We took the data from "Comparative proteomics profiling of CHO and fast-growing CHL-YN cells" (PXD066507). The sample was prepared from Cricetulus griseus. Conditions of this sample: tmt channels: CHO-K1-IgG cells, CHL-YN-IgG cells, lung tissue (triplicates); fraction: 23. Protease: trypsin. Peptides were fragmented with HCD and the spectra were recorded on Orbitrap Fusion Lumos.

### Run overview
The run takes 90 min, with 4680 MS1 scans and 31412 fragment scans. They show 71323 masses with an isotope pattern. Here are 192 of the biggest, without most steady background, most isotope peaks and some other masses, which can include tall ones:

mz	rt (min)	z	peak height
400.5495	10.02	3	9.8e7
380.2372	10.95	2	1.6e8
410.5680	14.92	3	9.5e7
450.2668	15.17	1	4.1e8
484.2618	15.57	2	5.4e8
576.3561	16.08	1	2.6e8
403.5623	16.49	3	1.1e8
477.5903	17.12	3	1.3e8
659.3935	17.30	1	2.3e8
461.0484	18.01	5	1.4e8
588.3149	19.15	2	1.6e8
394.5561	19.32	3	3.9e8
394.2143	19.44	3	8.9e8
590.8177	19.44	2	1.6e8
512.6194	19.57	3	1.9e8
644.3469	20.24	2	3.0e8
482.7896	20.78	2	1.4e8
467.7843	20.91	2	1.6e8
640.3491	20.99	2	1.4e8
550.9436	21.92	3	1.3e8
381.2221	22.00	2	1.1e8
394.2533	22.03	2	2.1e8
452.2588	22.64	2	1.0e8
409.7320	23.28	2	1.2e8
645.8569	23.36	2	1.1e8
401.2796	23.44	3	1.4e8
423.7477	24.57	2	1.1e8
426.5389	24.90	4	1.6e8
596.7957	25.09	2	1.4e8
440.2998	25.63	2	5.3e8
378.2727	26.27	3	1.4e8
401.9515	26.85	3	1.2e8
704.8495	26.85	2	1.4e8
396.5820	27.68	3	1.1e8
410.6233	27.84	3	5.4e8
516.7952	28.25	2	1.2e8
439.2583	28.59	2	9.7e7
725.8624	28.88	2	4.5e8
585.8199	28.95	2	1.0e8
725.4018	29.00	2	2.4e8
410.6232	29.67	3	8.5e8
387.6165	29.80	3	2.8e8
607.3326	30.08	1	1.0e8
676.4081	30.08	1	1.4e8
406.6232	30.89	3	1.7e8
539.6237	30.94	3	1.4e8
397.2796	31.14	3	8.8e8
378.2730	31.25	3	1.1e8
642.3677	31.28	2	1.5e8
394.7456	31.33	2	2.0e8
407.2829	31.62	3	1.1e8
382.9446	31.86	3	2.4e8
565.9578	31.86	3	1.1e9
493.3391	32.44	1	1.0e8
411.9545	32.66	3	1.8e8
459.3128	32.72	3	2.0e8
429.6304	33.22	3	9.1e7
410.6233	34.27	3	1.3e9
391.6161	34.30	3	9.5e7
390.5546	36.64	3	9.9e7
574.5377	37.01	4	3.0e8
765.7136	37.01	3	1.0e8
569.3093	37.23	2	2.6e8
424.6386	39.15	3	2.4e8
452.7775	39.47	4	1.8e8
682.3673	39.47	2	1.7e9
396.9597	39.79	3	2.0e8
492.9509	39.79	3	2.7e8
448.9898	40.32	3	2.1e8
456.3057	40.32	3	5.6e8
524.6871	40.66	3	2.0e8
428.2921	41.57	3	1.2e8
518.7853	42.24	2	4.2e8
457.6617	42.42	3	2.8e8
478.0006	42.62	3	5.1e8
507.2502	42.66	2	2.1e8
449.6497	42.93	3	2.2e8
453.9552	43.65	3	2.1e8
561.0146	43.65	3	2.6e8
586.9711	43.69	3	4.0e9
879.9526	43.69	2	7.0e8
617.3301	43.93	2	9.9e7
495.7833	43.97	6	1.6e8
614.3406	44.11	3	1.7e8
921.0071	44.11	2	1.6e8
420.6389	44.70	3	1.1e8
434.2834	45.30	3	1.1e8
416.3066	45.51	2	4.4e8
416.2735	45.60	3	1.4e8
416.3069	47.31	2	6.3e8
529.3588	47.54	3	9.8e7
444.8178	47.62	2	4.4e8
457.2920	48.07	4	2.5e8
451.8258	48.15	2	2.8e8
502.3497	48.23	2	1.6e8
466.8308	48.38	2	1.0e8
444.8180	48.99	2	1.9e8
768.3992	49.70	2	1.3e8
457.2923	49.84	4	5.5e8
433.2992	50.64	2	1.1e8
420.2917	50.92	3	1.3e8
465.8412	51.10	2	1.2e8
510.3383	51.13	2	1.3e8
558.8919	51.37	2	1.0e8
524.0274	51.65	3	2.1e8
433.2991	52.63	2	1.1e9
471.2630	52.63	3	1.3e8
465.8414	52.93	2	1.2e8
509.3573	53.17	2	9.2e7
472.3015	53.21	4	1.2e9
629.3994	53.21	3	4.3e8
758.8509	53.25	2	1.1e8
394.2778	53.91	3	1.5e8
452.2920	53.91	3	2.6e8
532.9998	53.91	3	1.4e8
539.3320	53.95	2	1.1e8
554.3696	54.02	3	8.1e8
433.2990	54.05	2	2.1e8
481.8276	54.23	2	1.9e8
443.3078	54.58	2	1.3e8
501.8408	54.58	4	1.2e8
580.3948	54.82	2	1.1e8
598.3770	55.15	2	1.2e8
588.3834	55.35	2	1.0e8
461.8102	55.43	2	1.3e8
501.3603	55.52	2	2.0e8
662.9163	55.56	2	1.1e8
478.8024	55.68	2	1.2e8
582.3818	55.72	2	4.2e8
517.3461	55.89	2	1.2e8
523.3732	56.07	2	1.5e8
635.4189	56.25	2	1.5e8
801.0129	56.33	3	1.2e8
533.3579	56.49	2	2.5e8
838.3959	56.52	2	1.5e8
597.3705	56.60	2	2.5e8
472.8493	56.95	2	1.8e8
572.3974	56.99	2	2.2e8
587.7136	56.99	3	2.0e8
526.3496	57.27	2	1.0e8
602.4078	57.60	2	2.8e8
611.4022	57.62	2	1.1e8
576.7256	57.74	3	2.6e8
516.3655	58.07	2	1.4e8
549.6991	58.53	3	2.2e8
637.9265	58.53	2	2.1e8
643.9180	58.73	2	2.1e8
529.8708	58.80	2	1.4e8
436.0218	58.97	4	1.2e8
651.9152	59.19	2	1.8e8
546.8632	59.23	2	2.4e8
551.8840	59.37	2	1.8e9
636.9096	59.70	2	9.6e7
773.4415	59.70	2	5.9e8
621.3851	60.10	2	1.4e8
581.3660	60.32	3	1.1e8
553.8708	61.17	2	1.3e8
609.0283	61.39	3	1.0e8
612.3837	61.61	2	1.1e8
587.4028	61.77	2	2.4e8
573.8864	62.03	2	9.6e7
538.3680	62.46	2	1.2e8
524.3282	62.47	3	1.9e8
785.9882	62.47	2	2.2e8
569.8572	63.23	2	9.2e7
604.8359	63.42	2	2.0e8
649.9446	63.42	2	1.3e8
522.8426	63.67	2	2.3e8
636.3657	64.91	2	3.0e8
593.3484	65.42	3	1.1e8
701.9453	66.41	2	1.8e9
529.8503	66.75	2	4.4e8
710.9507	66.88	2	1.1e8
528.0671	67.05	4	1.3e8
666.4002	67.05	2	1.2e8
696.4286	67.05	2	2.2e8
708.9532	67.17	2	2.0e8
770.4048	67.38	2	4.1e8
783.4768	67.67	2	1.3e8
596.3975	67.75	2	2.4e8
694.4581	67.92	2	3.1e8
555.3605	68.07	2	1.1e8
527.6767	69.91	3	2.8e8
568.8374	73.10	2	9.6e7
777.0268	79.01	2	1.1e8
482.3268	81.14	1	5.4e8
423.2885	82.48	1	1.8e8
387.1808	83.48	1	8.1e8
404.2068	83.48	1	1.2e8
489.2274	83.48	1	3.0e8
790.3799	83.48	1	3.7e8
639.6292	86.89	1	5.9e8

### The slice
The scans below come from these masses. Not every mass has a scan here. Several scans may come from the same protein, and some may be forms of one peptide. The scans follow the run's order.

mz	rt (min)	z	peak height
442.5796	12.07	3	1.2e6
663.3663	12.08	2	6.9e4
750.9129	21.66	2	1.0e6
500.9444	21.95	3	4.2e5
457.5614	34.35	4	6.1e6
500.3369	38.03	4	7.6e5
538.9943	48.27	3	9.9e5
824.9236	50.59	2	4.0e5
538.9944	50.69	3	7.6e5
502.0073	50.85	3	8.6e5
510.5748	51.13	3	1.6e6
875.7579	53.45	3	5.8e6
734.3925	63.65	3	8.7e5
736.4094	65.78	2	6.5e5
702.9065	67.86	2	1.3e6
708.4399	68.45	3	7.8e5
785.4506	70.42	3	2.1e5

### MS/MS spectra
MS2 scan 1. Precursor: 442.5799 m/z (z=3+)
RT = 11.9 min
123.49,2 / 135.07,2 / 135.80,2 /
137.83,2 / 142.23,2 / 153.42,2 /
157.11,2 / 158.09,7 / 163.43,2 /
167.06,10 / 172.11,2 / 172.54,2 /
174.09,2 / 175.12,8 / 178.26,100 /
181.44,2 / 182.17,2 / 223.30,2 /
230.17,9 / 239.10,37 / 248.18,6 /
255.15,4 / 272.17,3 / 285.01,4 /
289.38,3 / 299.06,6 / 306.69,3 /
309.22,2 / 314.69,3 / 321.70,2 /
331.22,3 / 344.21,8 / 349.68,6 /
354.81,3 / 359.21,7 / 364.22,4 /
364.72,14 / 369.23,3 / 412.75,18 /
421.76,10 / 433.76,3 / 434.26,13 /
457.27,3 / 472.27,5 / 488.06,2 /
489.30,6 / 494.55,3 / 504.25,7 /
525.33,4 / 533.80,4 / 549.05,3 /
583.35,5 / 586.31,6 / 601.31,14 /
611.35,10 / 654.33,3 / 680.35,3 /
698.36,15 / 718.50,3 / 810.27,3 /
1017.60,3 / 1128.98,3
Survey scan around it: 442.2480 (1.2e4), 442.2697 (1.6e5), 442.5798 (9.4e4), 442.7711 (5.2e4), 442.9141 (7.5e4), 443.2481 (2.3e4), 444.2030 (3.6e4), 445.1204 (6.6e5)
Peptide call: [TMT6plex]-GGQRPPGGGTGR
Estimated confidence: almost certain
From: RNA-binding protein 34 (Rbm34, A0A9J7GYA2)
Peak assignments:
157.11 → y1-H2O
158.09 → y1-NH3
175.12 → y1
230.17 → tag ion
314.69 → b4^2
344.21 → b2
349.68 → y8^2
472.27 → b3
504.25 → y6
601.31 → y7
611.35 → b4-NH3
680.35 → y8-H2O
698.36 → y8

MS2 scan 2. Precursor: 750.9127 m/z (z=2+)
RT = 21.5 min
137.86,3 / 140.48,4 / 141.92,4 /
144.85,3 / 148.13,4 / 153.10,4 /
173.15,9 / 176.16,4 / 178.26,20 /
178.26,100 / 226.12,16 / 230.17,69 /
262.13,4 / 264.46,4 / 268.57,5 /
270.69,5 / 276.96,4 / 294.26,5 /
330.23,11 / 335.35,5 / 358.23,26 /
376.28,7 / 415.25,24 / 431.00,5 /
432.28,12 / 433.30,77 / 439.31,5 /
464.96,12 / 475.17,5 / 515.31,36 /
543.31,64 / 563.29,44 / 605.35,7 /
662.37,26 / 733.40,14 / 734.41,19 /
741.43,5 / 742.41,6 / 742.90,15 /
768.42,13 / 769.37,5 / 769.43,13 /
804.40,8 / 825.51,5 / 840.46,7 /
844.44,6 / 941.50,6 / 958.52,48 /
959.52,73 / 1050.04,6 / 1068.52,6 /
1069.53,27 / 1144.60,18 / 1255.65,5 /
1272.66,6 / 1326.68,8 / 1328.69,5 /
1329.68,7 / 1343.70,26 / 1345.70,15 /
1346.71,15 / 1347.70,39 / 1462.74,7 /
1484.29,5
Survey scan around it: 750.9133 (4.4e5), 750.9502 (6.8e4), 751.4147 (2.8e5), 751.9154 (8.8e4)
Peptide call: [TMT6plex]-QGQPQAGGDGK[TMT6plex]
Estimated confidence: almost certain
From: Heterogeneous nuclear ribonucleoprotein U (Hnrnpu, A0A8C2MNN1)
Peak assignments:
226.12 → internal QP
230.17 → tag ion
330.23 → a1
358.23 → b1
376.28 → y1
415.25 → b2
433.30 → y2
515.31 → a3
543.31 → b3
563.29 → y10-H2O^2
605.35 → y4
662.37 → y5
733.40 → y6
768.42 → b5
844.44 → y7-NH3
941.50 → y8-NH3
958.52 → y8
1068.52 → b9

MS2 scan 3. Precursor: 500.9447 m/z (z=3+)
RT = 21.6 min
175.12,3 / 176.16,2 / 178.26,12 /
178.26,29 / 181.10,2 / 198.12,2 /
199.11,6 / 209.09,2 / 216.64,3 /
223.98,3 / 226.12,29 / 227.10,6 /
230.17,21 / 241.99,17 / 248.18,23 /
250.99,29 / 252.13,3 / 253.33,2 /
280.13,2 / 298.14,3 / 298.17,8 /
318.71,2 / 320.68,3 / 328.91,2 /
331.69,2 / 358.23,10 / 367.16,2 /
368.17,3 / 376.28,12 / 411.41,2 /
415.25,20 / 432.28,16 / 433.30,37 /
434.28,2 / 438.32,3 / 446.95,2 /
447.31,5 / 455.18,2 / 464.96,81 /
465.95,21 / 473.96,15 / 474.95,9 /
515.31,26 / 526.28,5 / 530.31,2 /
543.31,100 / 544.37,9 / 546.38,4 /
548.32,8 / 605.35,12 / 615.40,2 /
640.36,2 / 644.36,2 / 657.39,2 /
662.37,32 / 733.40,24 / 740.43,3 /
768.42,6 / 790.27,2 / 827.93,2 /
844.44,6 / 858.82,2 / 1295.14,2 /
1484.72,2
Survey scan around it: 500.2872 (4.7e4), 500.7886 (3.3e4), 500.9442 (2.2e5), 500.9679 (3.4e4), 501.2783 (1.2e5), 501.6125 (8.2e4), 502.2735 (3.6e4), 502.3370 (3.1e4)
Same neutral mass as scan 2, at another charge and at about the same time. Recurring here: scan 2's b2, b3, b5, y1, y2, y4, y5 and y6.
Peptide call: [TMT6plex]-QGQPQAGGDGK[TMT6plex]
Estimated confidence: almost certain
From: Heterogeneous nuclear ribonucleoprotein U (Hnrnpu, A0A8C2MNN1)
Peak assignments:
198.12 → internal QP-CO
226.12 → internal QP
230.17 → tag ion
331.69 → y5^2
358.23 → b1
376.28 → y1
415.25 → b2
433.30 → y2
515.31 → a3
526.28 → b3-NH3
530.31 → y3-H2O
543.31 → b3
548.32 → y3
605.35 → y4
640.36 → b4
644.36 → y5-H2O
662.37 → y5
733.40 → y6
740.43 → a5
768.42 → b5
844.44 → y7-NH3

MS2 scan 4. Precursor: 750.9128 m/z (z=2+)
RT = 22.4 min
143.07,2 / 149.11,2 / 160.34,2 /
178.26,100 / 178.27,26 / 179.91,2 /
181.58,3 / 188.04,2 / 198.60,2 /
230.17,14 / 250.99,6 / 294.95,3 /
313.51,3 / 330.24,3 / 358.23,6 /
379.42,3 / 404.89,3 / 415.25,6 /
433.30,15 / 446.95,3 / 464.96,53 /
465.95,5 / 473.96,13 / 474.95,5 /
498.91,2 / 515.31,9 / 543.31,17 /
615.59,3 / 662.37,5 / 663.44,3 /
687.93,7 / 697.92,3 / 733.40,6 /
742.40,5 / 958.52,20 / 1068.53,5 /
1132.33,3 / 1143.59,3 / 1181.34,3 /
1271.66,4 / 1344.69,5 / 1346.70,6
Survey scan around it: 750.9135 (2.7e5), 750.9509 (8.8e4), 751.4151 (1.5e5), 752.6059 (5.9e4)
The same precursor as scan 2. Shared peaks include scan 2's b1, b2, b3, b9, y2, y5, y6 and y8.
Peptide call: [TMT6plex]-QGQPQAGGDGK[TMT6plex]
Estimated confidence: almost certain
From: Heterogeneous nuclear ribonucleoprotein U (Hnrnpu, A0A8C2MNN1)
Peak assignments:
230.17 → tag ion
330.24 → a1
358.23 → b1
415.25 → b2
433.30 → y2
515.31 → a3
543.31 → b3
662.37 → y5
733.40 → y6
742.40 → precursor-NH3^2
958.52 → y8
1068.53 → b9
1143.59 → y10

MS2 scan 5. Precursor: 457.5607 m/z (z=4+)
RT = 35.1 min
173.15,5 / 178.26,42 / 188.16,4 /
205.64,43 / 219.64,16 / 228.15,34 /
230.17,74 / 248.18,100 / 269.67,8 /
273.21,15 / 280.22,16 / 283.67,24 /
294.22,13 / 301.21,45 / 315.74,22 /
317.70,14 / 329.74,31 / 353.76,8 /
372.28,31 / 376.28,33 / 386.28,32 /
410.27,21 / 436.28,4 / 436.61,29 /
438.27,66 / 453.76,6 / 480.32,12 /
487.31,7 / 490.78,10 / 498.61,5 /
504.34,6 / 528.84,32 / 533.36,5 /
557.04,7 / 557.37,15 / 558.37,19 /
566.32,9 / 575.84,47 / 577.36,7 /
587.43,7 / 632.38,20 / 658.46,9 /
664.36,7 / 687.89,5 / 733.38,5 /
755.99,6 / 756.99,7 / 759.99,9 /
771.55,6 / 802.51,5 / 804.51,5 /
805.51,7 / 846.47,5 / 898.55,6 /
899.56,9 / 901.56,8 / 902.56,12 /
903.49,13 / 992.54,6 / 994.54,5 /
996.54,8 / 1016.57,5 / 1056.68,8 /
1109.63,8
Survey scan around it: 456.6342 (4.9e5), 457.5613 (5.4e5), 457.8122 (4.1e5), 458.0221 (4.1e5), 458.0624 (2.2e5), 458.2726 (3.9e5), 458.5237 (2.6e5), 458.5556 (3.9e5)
Peptide call: [TMT6plex]-K[TMT6plex]ALPPEK[TMT6plex]K[TMT6plex]
Estimated confidence: highly likely
From: Heterogeneous nuclear ribonucleoprotein U (Hnrnpu, A0A8C2MNN1)
Peak assignments:
230.17 → tag ion
294.22 → b1^2
329.74 → b2^2
376.28 → y1
386.28 → b3^2
480.32 → y4^2
528.84 → y5^2
587.43 → b1
658.46 → b2
771.55 → b3
1056.68 → y5

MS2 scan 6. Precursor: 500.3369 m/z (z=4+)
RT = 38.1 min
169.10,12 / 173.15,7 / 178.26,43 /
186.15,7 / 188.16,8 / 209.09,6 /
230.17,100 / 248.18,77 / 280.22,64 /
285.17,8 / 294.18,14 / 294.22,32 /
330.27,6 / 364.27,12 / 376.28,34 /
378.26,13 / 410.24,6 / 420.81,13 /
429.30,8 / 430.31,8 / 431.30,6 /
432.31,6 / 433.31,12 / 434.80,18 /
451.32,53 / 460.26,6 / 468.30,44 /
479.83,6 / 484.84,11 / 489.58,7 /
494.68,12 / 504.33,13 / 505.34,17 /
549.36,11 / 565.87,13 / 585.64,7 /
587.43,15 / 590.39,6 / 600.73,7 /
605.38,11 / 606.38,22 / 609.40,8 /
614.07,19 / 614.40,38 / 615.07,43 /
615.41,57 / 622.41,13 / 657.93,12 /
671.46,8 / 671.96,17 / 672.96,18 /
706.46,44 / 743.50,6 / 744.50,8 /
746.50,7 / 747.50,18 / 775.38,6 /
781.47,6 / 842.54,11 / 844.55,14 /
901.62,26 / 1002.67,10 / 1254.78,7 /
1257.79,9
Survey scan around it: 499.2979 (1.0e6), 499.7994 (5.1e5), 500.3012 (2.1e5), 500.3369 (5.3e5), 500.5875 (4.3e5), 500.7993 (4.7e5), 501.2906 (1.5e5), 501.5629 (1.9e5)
Peptide call: [TMT6plex]-K[TMT6plex]PALQTPAK[TMT6plex]K[TMT6plex]
Estimated confidence: almost certain
From: RNA-binding protein 34 (Rbm34, A0A9J7GYA2)
Peak assignments:
230.17 → tag ion
294.22 → b1^2
376.28 → y1
378.26 → b3^2
410.24 → internal PALQ
434.80 → b4^2
451.32 → y4^2
549.36 → b6^2
565.87 → y6^2
587.43 → b1
622.41 → y7^2
657.93 → y8^2
706.46 → y9^2
901.62 → y4
1002.67 → y5

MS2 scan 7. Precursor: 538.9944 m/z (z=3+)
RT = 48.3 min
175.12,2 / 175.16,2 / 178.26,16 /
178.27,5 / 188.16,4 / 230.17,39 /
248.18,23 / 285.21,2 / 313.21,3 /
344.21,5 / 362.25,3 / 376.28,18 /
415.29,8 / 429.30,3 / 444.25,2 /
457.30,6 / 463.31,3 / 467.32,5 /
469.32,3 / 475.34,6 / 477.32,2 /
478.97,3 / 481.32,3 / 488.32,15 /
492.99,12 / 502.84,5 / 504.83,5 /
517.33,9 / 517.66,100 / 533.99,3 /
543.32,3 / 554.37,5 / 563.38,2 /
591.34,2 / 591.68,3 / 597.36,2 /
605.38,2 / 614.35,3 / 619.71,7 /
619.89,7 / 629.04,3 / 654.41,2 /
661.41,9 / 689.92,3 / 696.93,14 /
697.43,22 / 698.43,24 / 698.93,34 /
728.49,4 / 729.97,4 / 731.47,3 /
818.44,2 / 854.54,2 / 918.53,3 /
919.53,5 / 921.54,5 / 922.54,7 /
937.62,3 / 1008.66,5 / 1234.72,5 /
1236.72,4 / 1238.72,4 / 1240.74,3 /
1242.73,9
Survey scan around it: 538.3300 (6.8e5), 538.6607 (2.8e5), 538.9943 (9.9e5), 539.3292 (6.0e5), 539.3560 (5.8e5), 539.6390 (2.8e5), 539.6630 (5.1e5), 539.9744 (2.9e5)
Peptide call: [TMT6plex]-M[Oxidation]MVAGFK[TMT6plex]K[TMT6plex]
Estimated confidence: highly likely
From: Heterogeneous nuclear ribonucleoprotein U (Hnrnpu, A0A8C2MNN1)
Peak assignments:
230.17 → tag ion
376.28 → y1
444.25 → b2-CH4SO
469.32 → y4^2
504.83 → y5^2
517.66 → precursor-CH4SO^3
543.32 → b3-CH4SO
554.37 → y6^2
614.35 → b4-CH4SO
619.89 → y7^2
818.44 → b6-CH4SO
937.62 → y4
1008.66 → y5

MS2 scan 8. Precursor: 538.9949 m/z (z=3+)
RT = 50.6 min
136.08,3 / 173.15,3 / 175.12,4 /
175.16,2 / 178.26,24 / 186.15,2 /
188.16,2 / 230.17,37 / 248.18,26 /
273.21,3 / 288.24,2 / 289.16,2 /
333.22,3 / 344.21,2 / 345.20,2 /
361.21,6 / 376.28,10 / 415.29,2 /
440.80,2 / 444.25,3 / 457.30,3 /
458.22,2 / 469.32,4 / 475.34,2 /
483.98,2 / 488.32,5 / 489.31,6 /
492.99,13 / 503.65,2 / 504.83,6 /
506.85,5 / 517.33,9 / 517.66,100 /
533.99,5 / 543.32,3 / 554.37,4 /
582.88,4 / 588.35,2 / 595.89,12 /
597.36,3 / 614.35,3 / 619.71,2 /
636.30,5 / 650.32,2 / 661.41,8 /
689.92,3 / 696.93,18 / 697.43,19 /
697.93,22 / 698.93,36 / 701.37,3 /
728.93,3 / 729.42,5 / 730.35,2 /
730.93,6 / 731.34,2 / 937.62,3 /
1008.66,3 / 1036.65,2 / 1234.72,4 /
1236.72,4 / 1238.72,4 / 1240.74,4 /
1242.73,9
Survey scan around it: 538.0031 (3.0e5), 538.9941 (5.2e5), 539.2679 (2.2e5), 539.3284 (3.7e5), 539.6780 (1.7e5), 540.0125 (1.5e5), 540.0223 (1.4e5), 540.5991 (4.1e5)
Same precursor as scan 7, but 2 min later. A modification may sit on another residue here, which would move the fragments between the two sites. The peaks in common include that scan's y1, y4, y4^2, y5, y5^2 and y6^2.
Peptide call: [TMT6plex]-MM[Oxidation]VAGFK[TMT6plex]K[TMT6plex]
Estimated confidence: highly likely
From: Heterogeneous nuclear ribonucleoprotein U (Hnrnpu, A0A8C2MNN1)
Peak assignments:
230.17 → tag ion
333.22 → a1
361.21 → b1
376.28 → y1
440.80 → y3^2
444.25 → b2-CH4SO
469.32 → y4^2
504.83 → y5^2
517.66 → precursor-CH4SO^3
543.32 → b3-CH4SO
554.37 → y6^2
614.35 → b4-CH4SO
937.62 → y4
1008.66 → y5

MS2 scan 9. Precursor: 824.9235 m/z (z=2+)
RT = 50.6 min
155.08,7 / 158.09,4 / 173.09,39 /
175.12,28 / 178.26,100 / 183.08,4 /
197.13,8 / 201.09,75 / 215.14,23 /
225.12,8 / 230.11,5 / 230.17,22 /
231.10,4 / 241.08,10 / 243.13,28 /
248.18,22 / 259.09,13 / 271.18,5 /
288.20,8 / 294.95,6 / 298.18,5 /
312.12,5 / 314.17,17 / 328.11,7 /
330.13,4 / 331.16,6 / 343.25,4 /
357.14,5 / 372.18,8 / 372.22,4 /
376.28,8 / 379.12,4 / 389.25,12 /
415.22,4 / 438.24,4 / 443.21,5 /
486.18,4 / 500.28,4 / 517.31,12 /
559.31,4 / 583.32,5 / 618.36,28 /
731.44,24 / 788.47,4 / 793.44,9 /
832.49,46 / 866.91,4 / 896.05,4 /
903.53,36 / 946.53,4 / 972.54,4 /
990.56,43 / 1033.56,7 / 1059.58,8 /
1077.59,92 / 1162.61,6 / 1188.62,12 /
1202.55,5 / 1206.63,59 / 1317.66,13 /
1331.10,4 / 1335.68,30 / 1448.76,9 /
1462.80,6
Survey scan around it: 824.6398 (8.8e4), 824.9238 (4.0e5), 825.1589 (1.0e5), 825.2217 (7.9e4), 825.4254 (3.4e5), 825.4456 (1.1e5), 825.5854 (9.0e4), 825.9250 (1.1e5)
Peptide call: unknown

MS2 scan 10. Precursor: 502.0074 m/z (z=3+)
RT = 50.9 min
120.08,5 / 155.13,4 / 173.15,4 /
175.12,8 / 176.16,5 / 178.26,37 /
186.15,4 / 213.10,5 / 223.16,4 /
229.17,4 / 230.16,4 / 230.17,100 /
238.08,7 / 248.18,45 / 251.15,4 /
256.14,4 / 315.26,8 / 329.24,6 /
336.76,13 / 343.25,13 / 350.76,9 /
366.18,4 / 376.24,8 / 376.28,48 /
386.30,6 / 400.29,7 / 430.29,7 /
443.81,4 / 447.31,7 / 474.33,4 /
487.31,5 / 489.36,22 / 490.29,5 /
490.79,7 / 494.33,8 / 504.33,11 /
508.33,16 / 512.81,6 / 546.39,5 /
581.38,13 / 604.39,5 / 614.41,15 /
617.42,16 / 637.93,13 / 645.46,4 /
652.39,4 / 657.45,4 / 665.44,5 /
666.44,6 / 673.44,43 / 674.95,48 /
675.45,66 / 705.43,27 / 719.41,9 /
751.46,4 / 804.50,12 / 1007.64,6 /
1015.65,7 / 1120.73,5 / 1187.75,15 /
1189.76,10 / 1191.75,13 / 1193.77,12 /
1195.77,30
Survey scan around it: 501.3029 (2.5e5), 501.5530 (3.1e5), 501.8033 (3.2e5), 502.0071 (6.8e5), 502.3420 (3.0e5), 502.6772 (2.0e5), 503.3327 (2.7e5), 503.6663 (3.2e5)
Peptide call: [TMT6plex]-LK[TMT6plex]VSELK[TMT6plex]
Estimated confidence: almost certain
From: Heterogeneous nuclear ribonucleoprotein U (Hnrnpu, A0A8C2MNN1)
Peak assignments:
230.17 → tag ion
315.26 → a1
343.25 → b1
350.76 → b2^2
376.28 → y1
400.29 → b3^2
443.81 → b4^2
489.36 → y2
508.33 → b5^2
581.38 → y6^2
705.43 → y4
804.50 → y5
1015.65 → b5

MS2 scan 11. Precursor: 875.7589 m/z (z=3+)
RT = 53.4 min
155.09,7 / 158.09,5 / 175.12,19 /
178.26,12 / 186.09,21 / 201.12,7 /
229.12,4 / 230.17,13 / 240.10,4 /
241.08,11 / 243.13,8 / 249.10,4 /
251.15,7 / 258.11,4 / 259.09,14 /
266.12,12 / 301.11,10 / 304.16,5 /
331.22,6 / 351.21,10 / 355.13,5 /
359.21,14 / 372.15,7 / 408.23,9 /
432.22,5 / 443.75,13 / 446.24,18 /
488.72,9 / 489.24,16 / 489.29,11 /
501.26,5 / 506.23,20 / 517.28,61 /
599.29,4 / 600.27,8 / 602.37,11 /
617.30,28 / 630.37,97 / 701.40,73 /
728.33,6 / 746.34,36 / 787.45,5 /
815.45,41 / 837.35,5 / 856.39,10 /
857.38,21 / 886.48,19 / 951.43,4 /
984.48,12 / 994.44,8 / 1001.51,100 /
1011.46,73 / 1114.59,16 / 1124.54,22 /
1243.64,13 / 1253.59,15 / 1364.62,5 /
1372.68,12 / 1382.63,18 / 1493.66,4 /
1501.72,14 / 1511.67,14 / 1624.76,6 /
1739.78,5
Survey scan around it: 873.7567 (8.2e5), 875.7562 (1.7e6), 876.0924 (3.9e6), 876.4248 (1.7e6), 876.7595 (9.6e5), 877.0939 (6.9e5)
Peptide call: [TMT6plex]-ESALANADLEEEIHQEQGQER
Estimated confidence: almost certain
From: RNA-binding protein 34 (Rbm34, A0A9J7GYA2)
Peak assignments:
158.09 → y1-NH3
175.12 → y1
186.09 → internal AN
201.12 → internal DL-CO
229.12 → internal DL
230.17 → tag ion
240.10 → internal QE-H2O
241.08 → internal EE-H2O
243.13 → internal LE
251.15 → internal IH
258.11 → internal QE
259.09 → internal EE
266.12 → internal HQ
301.11 → internal NAD
304.16 → y2
331.22 → a1
359.21 → b1
372.15 → internal ANAD
432.22 → y3
446.24 → b2
489.24 → y4
489.29 → a3
506.23 → y8^2
517.28 → b3
599.29 → y5-H2O
600.27 → y5-NH3
602.37 → a4
617.30 → y5
630.37 → b4
701.40 → b5
728.33 → y6-H2O
746.34 → y6
787.45 → a6
815.45 → b6
856.39 → y7-H2O
857.38 → y7-NH3
886.48 → b7
984.48 → b8-NH3
994.44 → y8-NH3
1001.51 → b8
1011.46 → y8
1114.59 → b9
1124.54 → y9
1243.64 → b10
1253.59 → y10
1364.62 → y11-H2O
1372.68 → b11
1382.63 → y11
1493.66 → y12-H2O
1501.72 → b12
1511.67 → y12
1624.76 → y13
1739.78 → y14

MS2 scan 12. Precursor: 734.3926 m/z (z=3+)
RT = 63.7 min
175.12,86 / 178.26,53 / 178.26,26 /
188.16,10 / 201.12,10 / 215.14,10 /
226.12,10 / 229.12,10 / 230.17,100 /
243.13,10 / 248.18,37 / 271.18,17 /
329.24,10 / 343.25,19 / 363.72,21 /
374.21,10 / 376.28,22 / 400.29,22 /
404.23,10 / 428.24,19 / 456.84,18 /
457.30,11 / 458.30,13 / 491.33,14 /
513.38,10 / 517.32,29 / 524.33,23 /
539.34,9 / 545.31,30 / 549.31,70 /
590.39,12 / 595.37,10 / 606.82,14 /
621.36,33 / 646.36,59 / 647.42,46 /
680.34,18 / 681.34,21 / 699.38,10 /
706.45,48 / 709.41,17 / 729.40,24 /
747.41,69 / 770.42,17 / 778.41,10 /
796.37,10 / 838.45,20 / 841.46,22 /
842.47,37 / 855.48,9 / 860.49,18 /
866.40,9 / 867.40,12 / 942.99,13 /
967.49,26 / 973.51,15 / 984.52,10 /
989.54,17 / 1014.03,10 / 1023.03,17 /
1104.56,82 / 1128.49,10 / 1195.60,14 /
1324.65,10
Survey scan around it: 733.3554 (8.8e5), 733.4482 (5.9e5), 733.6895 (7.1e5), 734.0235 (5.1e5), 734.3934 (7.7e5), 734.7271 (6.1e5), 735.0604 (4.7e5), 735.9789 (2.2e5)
Peptide call: [TMT6plex]-SSLETLEDIEENAPLRR
Estimated confidence: almost certain
From: CDK5 and ABL1 enzyme substrate 1 isoform X2 (Cables1, A0A8C2QLC6)
Peak assignments:
175.12 → y1
201.12 → internal SL
215.14 → internal TL
229.12 → internal DI
230.17 → tag ion
243.13 → internal LE
271.18 → y4^2
363.72 → y6^2
404.23 → b2
428.24 → y7^2
517.32 → b3
524.33 → y4-NH3
549.31 → y9^2
595.37 → y5-NH3
606.82 → y10^2
646.36 → b4
709.41 → y6-NH3
729.40 → b5-H2O
747.41 → b5
778.41 → y13^2
838.45 → y7-NH3
855.48 → y7
860.49 → b6
942.99 → y16^2
967.49 → y8-NH3
984.52 → y8
989.54 → b7
1014.03 → b16^2
1104.56 → b8
1195.60 → y10-NH3
1324.65 → y11-NH3

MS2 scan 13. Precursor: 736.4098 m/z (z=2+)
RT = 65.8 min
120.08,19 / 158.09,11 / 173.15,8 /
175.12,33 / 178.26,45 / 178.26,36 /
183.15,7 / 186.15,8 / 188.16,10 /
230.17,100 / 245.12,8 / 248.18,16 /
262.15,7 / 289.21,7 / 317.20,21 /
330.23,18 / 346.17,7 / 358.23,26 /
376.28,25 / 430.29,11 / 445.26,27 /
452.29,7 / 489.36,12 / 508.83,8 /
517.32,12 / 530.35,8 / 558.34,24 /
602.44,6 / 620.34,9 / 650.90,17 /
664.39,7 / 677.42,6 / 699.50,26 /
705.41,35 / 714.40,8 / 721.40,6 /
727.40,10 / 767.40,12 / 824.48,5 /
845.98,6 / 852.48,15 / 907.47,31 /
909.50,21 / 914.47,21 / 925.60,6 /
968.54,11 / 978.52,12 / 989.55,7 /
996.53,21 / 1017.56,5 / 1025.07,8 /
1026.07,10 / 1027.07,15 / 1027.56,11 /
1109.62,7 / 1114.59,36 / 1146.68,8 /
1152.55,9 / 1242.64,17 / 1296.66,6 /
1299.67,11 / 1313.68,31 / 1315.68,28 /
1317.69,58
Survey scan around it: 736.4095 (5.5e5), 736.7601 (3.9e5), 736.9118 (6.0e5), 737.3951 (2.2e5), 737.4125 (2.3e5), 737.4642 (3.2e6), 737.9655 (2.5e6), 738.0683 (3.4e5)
Peptide call: [TMT6plex]-QSLFFGSLTSR
Estimated confidence: almost certain
From: Mitochondrial import inner membrane translocase subunit TIM50 (Timm50, A0A9J7GGM2)
Peak assignments:
120.08 → immonium F
158.09 → y1-NH3
175.12 → y1
230.17 → tag ion
245.12 → y2-NH3
262.15 → y2
330.23 → a1
346.17 → y3-NH3
358.23 → b1
445.26 → b2
530.35 → a3
558.34 → b3
620.34 → y6
677.42 → a4
705.41 → b4
727.40 → precursor-H2O^2
767.40 → y7
824.48 → a5
852.48 → b5
909.50 → b6
914.47 → y8
968.54 → a7
978.52 → b7-H2O
996.53 → b7
1027.56 → y9
1109.62 → b8
1114.59 → y10
Looks chimeric with: [TMT6plex]-SLSFQDMNLSRPLLK[TMT6plex], 3+, precursor 736.43. Ions: y1 376.28, b2 430.29, y2 489.36, b3 517.32, y3 602.44, b4 664.39, y4 699.50, b6 907.47, b8 1152.55

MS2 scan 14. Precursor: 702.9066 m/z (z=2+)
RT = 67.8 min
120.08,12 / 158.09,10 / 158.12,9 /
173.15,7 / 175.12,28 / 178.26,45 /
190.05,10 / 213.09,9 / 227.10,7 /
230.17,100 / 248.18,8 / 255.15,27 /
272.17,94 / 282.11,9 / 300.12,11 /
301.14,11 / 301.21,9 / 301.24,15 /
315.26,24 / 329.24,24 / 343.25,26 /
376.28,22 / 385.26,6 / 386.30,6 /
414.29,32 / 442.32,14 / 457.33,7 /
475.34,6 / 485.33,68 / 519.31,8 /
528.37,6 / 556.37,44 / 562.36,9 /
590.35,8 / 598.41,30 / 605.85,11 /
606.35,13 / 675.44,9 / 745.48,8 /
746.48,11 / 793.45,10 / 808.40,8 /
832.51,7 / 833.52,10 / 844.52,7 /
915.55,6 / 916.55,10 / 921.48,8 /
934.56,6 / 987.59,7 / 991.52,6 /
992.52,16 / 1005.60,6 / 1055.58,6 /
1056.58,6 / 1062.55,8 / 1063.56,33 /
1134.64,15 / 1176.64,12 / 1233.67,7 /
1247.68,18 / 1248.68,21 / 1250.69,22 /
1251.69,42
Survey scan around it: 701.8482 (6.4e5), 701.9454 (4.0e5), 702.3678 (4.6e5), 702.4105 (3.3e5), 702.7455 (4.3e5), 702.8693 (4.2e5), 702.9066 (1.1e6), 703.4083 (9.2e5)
Peptide call: [TMT6plex]-LAALFSTAEPR
Estimated confidence: almost certain
From: RNA-binding protein 34 (Rbm34, A0A9J7GYA2)
Peak assignments:
120.08 → immonium F
158.09 → y1-NH3
175.12 → y1
230.17 → tag ion
255.15 → y2-NH3
272.17 → y2
315.26 → a1
343.25 → b1
386.30 → a2
414.29 → b2
457.33 → a3
485.33 → b3
598.41 → b4
745.48 → b5
832.51 → b6
915.55 → b7-H2O
991.52 → y9
1062.55 → y10

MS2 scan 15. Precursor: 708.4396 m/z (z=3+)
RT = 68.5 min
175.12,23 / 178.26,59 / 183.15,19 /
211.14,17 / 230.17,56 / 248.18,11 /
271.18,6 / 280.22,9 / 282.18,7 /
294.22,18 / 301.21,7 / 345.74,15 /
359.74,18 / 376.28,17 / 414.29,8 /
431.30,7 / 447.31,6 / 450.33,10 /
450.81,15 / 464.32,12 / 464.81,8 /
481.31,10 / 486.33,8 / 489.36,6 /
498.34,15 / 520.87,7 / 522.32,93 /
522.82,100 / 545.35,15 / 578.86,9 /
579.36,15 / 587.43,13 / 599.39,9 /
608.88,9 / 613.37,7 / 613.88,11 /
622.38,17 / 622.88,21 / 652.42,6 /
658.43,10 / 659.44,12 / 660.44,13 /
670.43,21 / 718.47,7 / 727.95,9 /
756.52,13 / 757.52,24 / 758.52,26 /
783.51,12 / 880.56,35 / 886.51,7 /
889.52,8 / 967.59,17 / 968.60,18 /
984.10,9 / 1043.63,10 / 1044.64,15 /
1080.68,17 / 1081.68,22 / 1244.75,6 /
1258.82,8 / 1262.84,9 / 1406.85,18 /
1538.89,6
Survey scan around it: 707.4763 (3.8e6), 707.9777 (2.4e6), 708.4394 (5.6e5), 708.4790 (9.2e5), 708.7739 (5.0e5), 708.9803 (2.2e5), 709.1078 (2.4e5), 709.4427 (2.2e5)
Peptide call: [TMT6plex]-K[TMT6plex]MPLDLSPLATPIIR
Estimated confidence: almost certain
From: Activating transcription factor 2 (Atf2, A0A8C2MAC4)
Peak assignments:
175.12 → y1
230.17 → tag ion
271.18 → y2-NH3
282.18 → internal PLA
294.22 → b1^2
359.74 → b2^2
464.81 → b4^2
481.31 → y4-NH3
498.34 → y4
522.32 → b5^2
522.82 → b5^2+i
578.86 → b6^2
587.43 → b1
599.39 → y5
613.37 → b7-H2O^2
622.38 → b7^2
622.88 → b7^2+i
652.42 → y6-H2O
670.43 → y6
718.47 → b2
783.51 → y7
880.56 → y8
967.59 → y9
968.60 → y9+i
1043.63 → b5
1080.68 → y10
1081.68 → y10+i

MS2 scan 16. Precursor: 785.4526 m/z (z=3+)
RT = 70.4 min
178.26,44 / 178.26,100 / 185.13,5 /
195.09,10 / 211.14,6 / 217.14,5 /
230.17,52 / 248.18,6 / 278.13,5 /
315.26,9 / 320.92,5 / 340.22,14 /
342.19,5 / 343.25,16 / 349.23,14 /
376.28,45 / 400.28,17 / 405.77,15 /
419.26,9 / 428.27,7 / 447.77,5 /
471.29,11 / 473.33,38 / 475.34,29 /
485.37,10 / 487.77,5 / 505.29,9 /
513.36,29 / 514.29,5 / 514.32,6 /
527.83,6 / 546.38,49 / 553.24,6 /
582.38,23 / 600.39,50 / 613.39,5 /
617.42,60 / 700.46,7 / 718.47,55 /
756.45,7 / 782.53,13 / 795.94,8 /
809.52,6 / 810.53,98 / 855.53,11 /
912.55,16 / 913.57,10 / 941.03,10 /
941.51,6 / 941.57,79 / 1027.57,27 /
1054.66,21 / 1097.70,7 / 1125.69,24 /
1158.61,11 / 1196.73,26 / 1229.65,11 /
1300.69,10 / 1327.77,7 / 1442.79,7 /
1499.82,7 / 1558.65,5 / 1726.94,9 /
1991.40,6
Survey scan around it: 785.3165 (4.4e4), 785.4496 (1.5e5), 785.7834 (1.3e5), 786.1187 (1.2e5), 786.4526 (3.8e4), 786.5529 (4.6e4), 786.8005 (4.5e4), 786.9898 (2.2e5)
Peptide call: [TMT6plex]-LGISPLMLAAMN[Deamidated]GHTAAVK[TMT6plex]
Estimated confidence: almost certain
From: Ankyrin repeat domain-containing protein 17 (Ankrd17, A0A8C2MEW3)
Peak assignments:
185.13 → internal LA
195.09 → internal GH
211.14 → internal PL
230.17 → tag ion
315.26 → a1
342.19 → internal PLM
343.25 → b1
376.28 → y1
400.28 → b2
419.26 → y6-H2O^2
428.27 → y6^2
447.77 → y7-H2O^2
475.34 → y2
485.37 → a3
505.29 → y8-H2O^2
513.36 → b3
514.29 → y8^2
546.38 → y3
582.38 → b4-H2O
600.39 → b4
617.42 → y4
700.46 → y5-H2O
718.47 → y5
782.53 → a6
810.53 → b6
855.53 → y6
912.55 → y7
913.57 → a7
941.57 → b7
1027.57 → y8
1054.66 → b8
1097.70 → a9
1125.69 → b9
1158.61 → y9
1196.73 → b10
1229.65 → y10
1300.69 → y11
1327.77 → b11
1442.79 → b12
1499.82 → b13

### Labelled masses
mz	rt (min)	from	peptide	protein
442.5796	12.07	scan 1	[TMT6plex]-GGQRPPGGGTGR	Rbm34
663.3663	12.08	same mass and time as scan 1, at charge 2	[TMT6plex]-GGQRPPGGGTGR	Rbm34
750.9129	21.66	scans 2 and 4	[TMT6plex]-QGQPQAGGDGK[TMT6plex]	Hnrnpu
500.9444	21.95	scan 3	[TMT6plex]-QGQPQAGGDGK[TMT6plex]	Hnrnpu
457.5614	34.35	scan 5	[TMT6plex]-K[TMT6plex]ALPPEK[TMT6plex]K[TMT6plex]	Hnrnpu
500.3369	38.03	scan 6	[TMT6plex]-K[TMT6plex]PALQTPAK[TMT6plex]K[TMT6plex]	Rbm34
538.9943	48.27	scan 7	[TMT6plex]-M[Oxidation]MVAGFK[TMT6plex]K[TMT6plex]	Hnrnpu
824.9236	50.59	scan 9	unlabelled	-
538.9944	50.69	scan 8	[TMT6plex]-MM[Oxidation]VAGFK[TMT6plex]K[TMT6plex]	Hnrnpu
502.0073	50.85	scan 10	[TMT6plex]-LK[TMT6plex]VSELK[TMT6plex]	Hnrnpu
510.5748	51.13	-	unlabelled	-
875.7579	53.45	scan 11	[TMT6plex]-ESALANADLEEEIHQEQGQER	Rbm34
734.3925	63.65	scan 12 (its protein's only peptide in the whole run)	[TMT6plex]-SSLETLEDIEENAPLRR	Cables1 (rests on one peptide)
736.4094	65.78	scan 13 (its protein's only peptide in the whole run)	[TMT6plex]-QSLFFGSLTSR	Timm50 (rests on one peptide)
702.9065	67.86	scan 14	[TMT6plex]-LAALFSTAEPR	Rbm34
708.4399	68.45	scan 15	[TMT6plex]-K[TMT6plex]MPLDLSPLATPIIR	Atf2
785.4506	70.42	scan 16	[TMT6plex]-LGISPLMLAAMN[Deamidated]GHTAAVK[TMT6plex]	Ankrd17

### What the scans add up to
- Scans 1, 6, 11 and 14: 4 peptides of RNA-binding protein 34 (Rbm34, A0A9J7GYA2). These scans cover residues 42-64, 95-104 and 121-141 of its 425 residues.
- Scans 2, 3, 4, 5, 7, 8 and 10: 4 peptides of Heterogeneous nuclear ribonucleoprotein U (Hnrnpu, A0A8C2MNN1). These scans cover residues 11-17, 198-208, 511-518 and 649-656 of its 798 residues.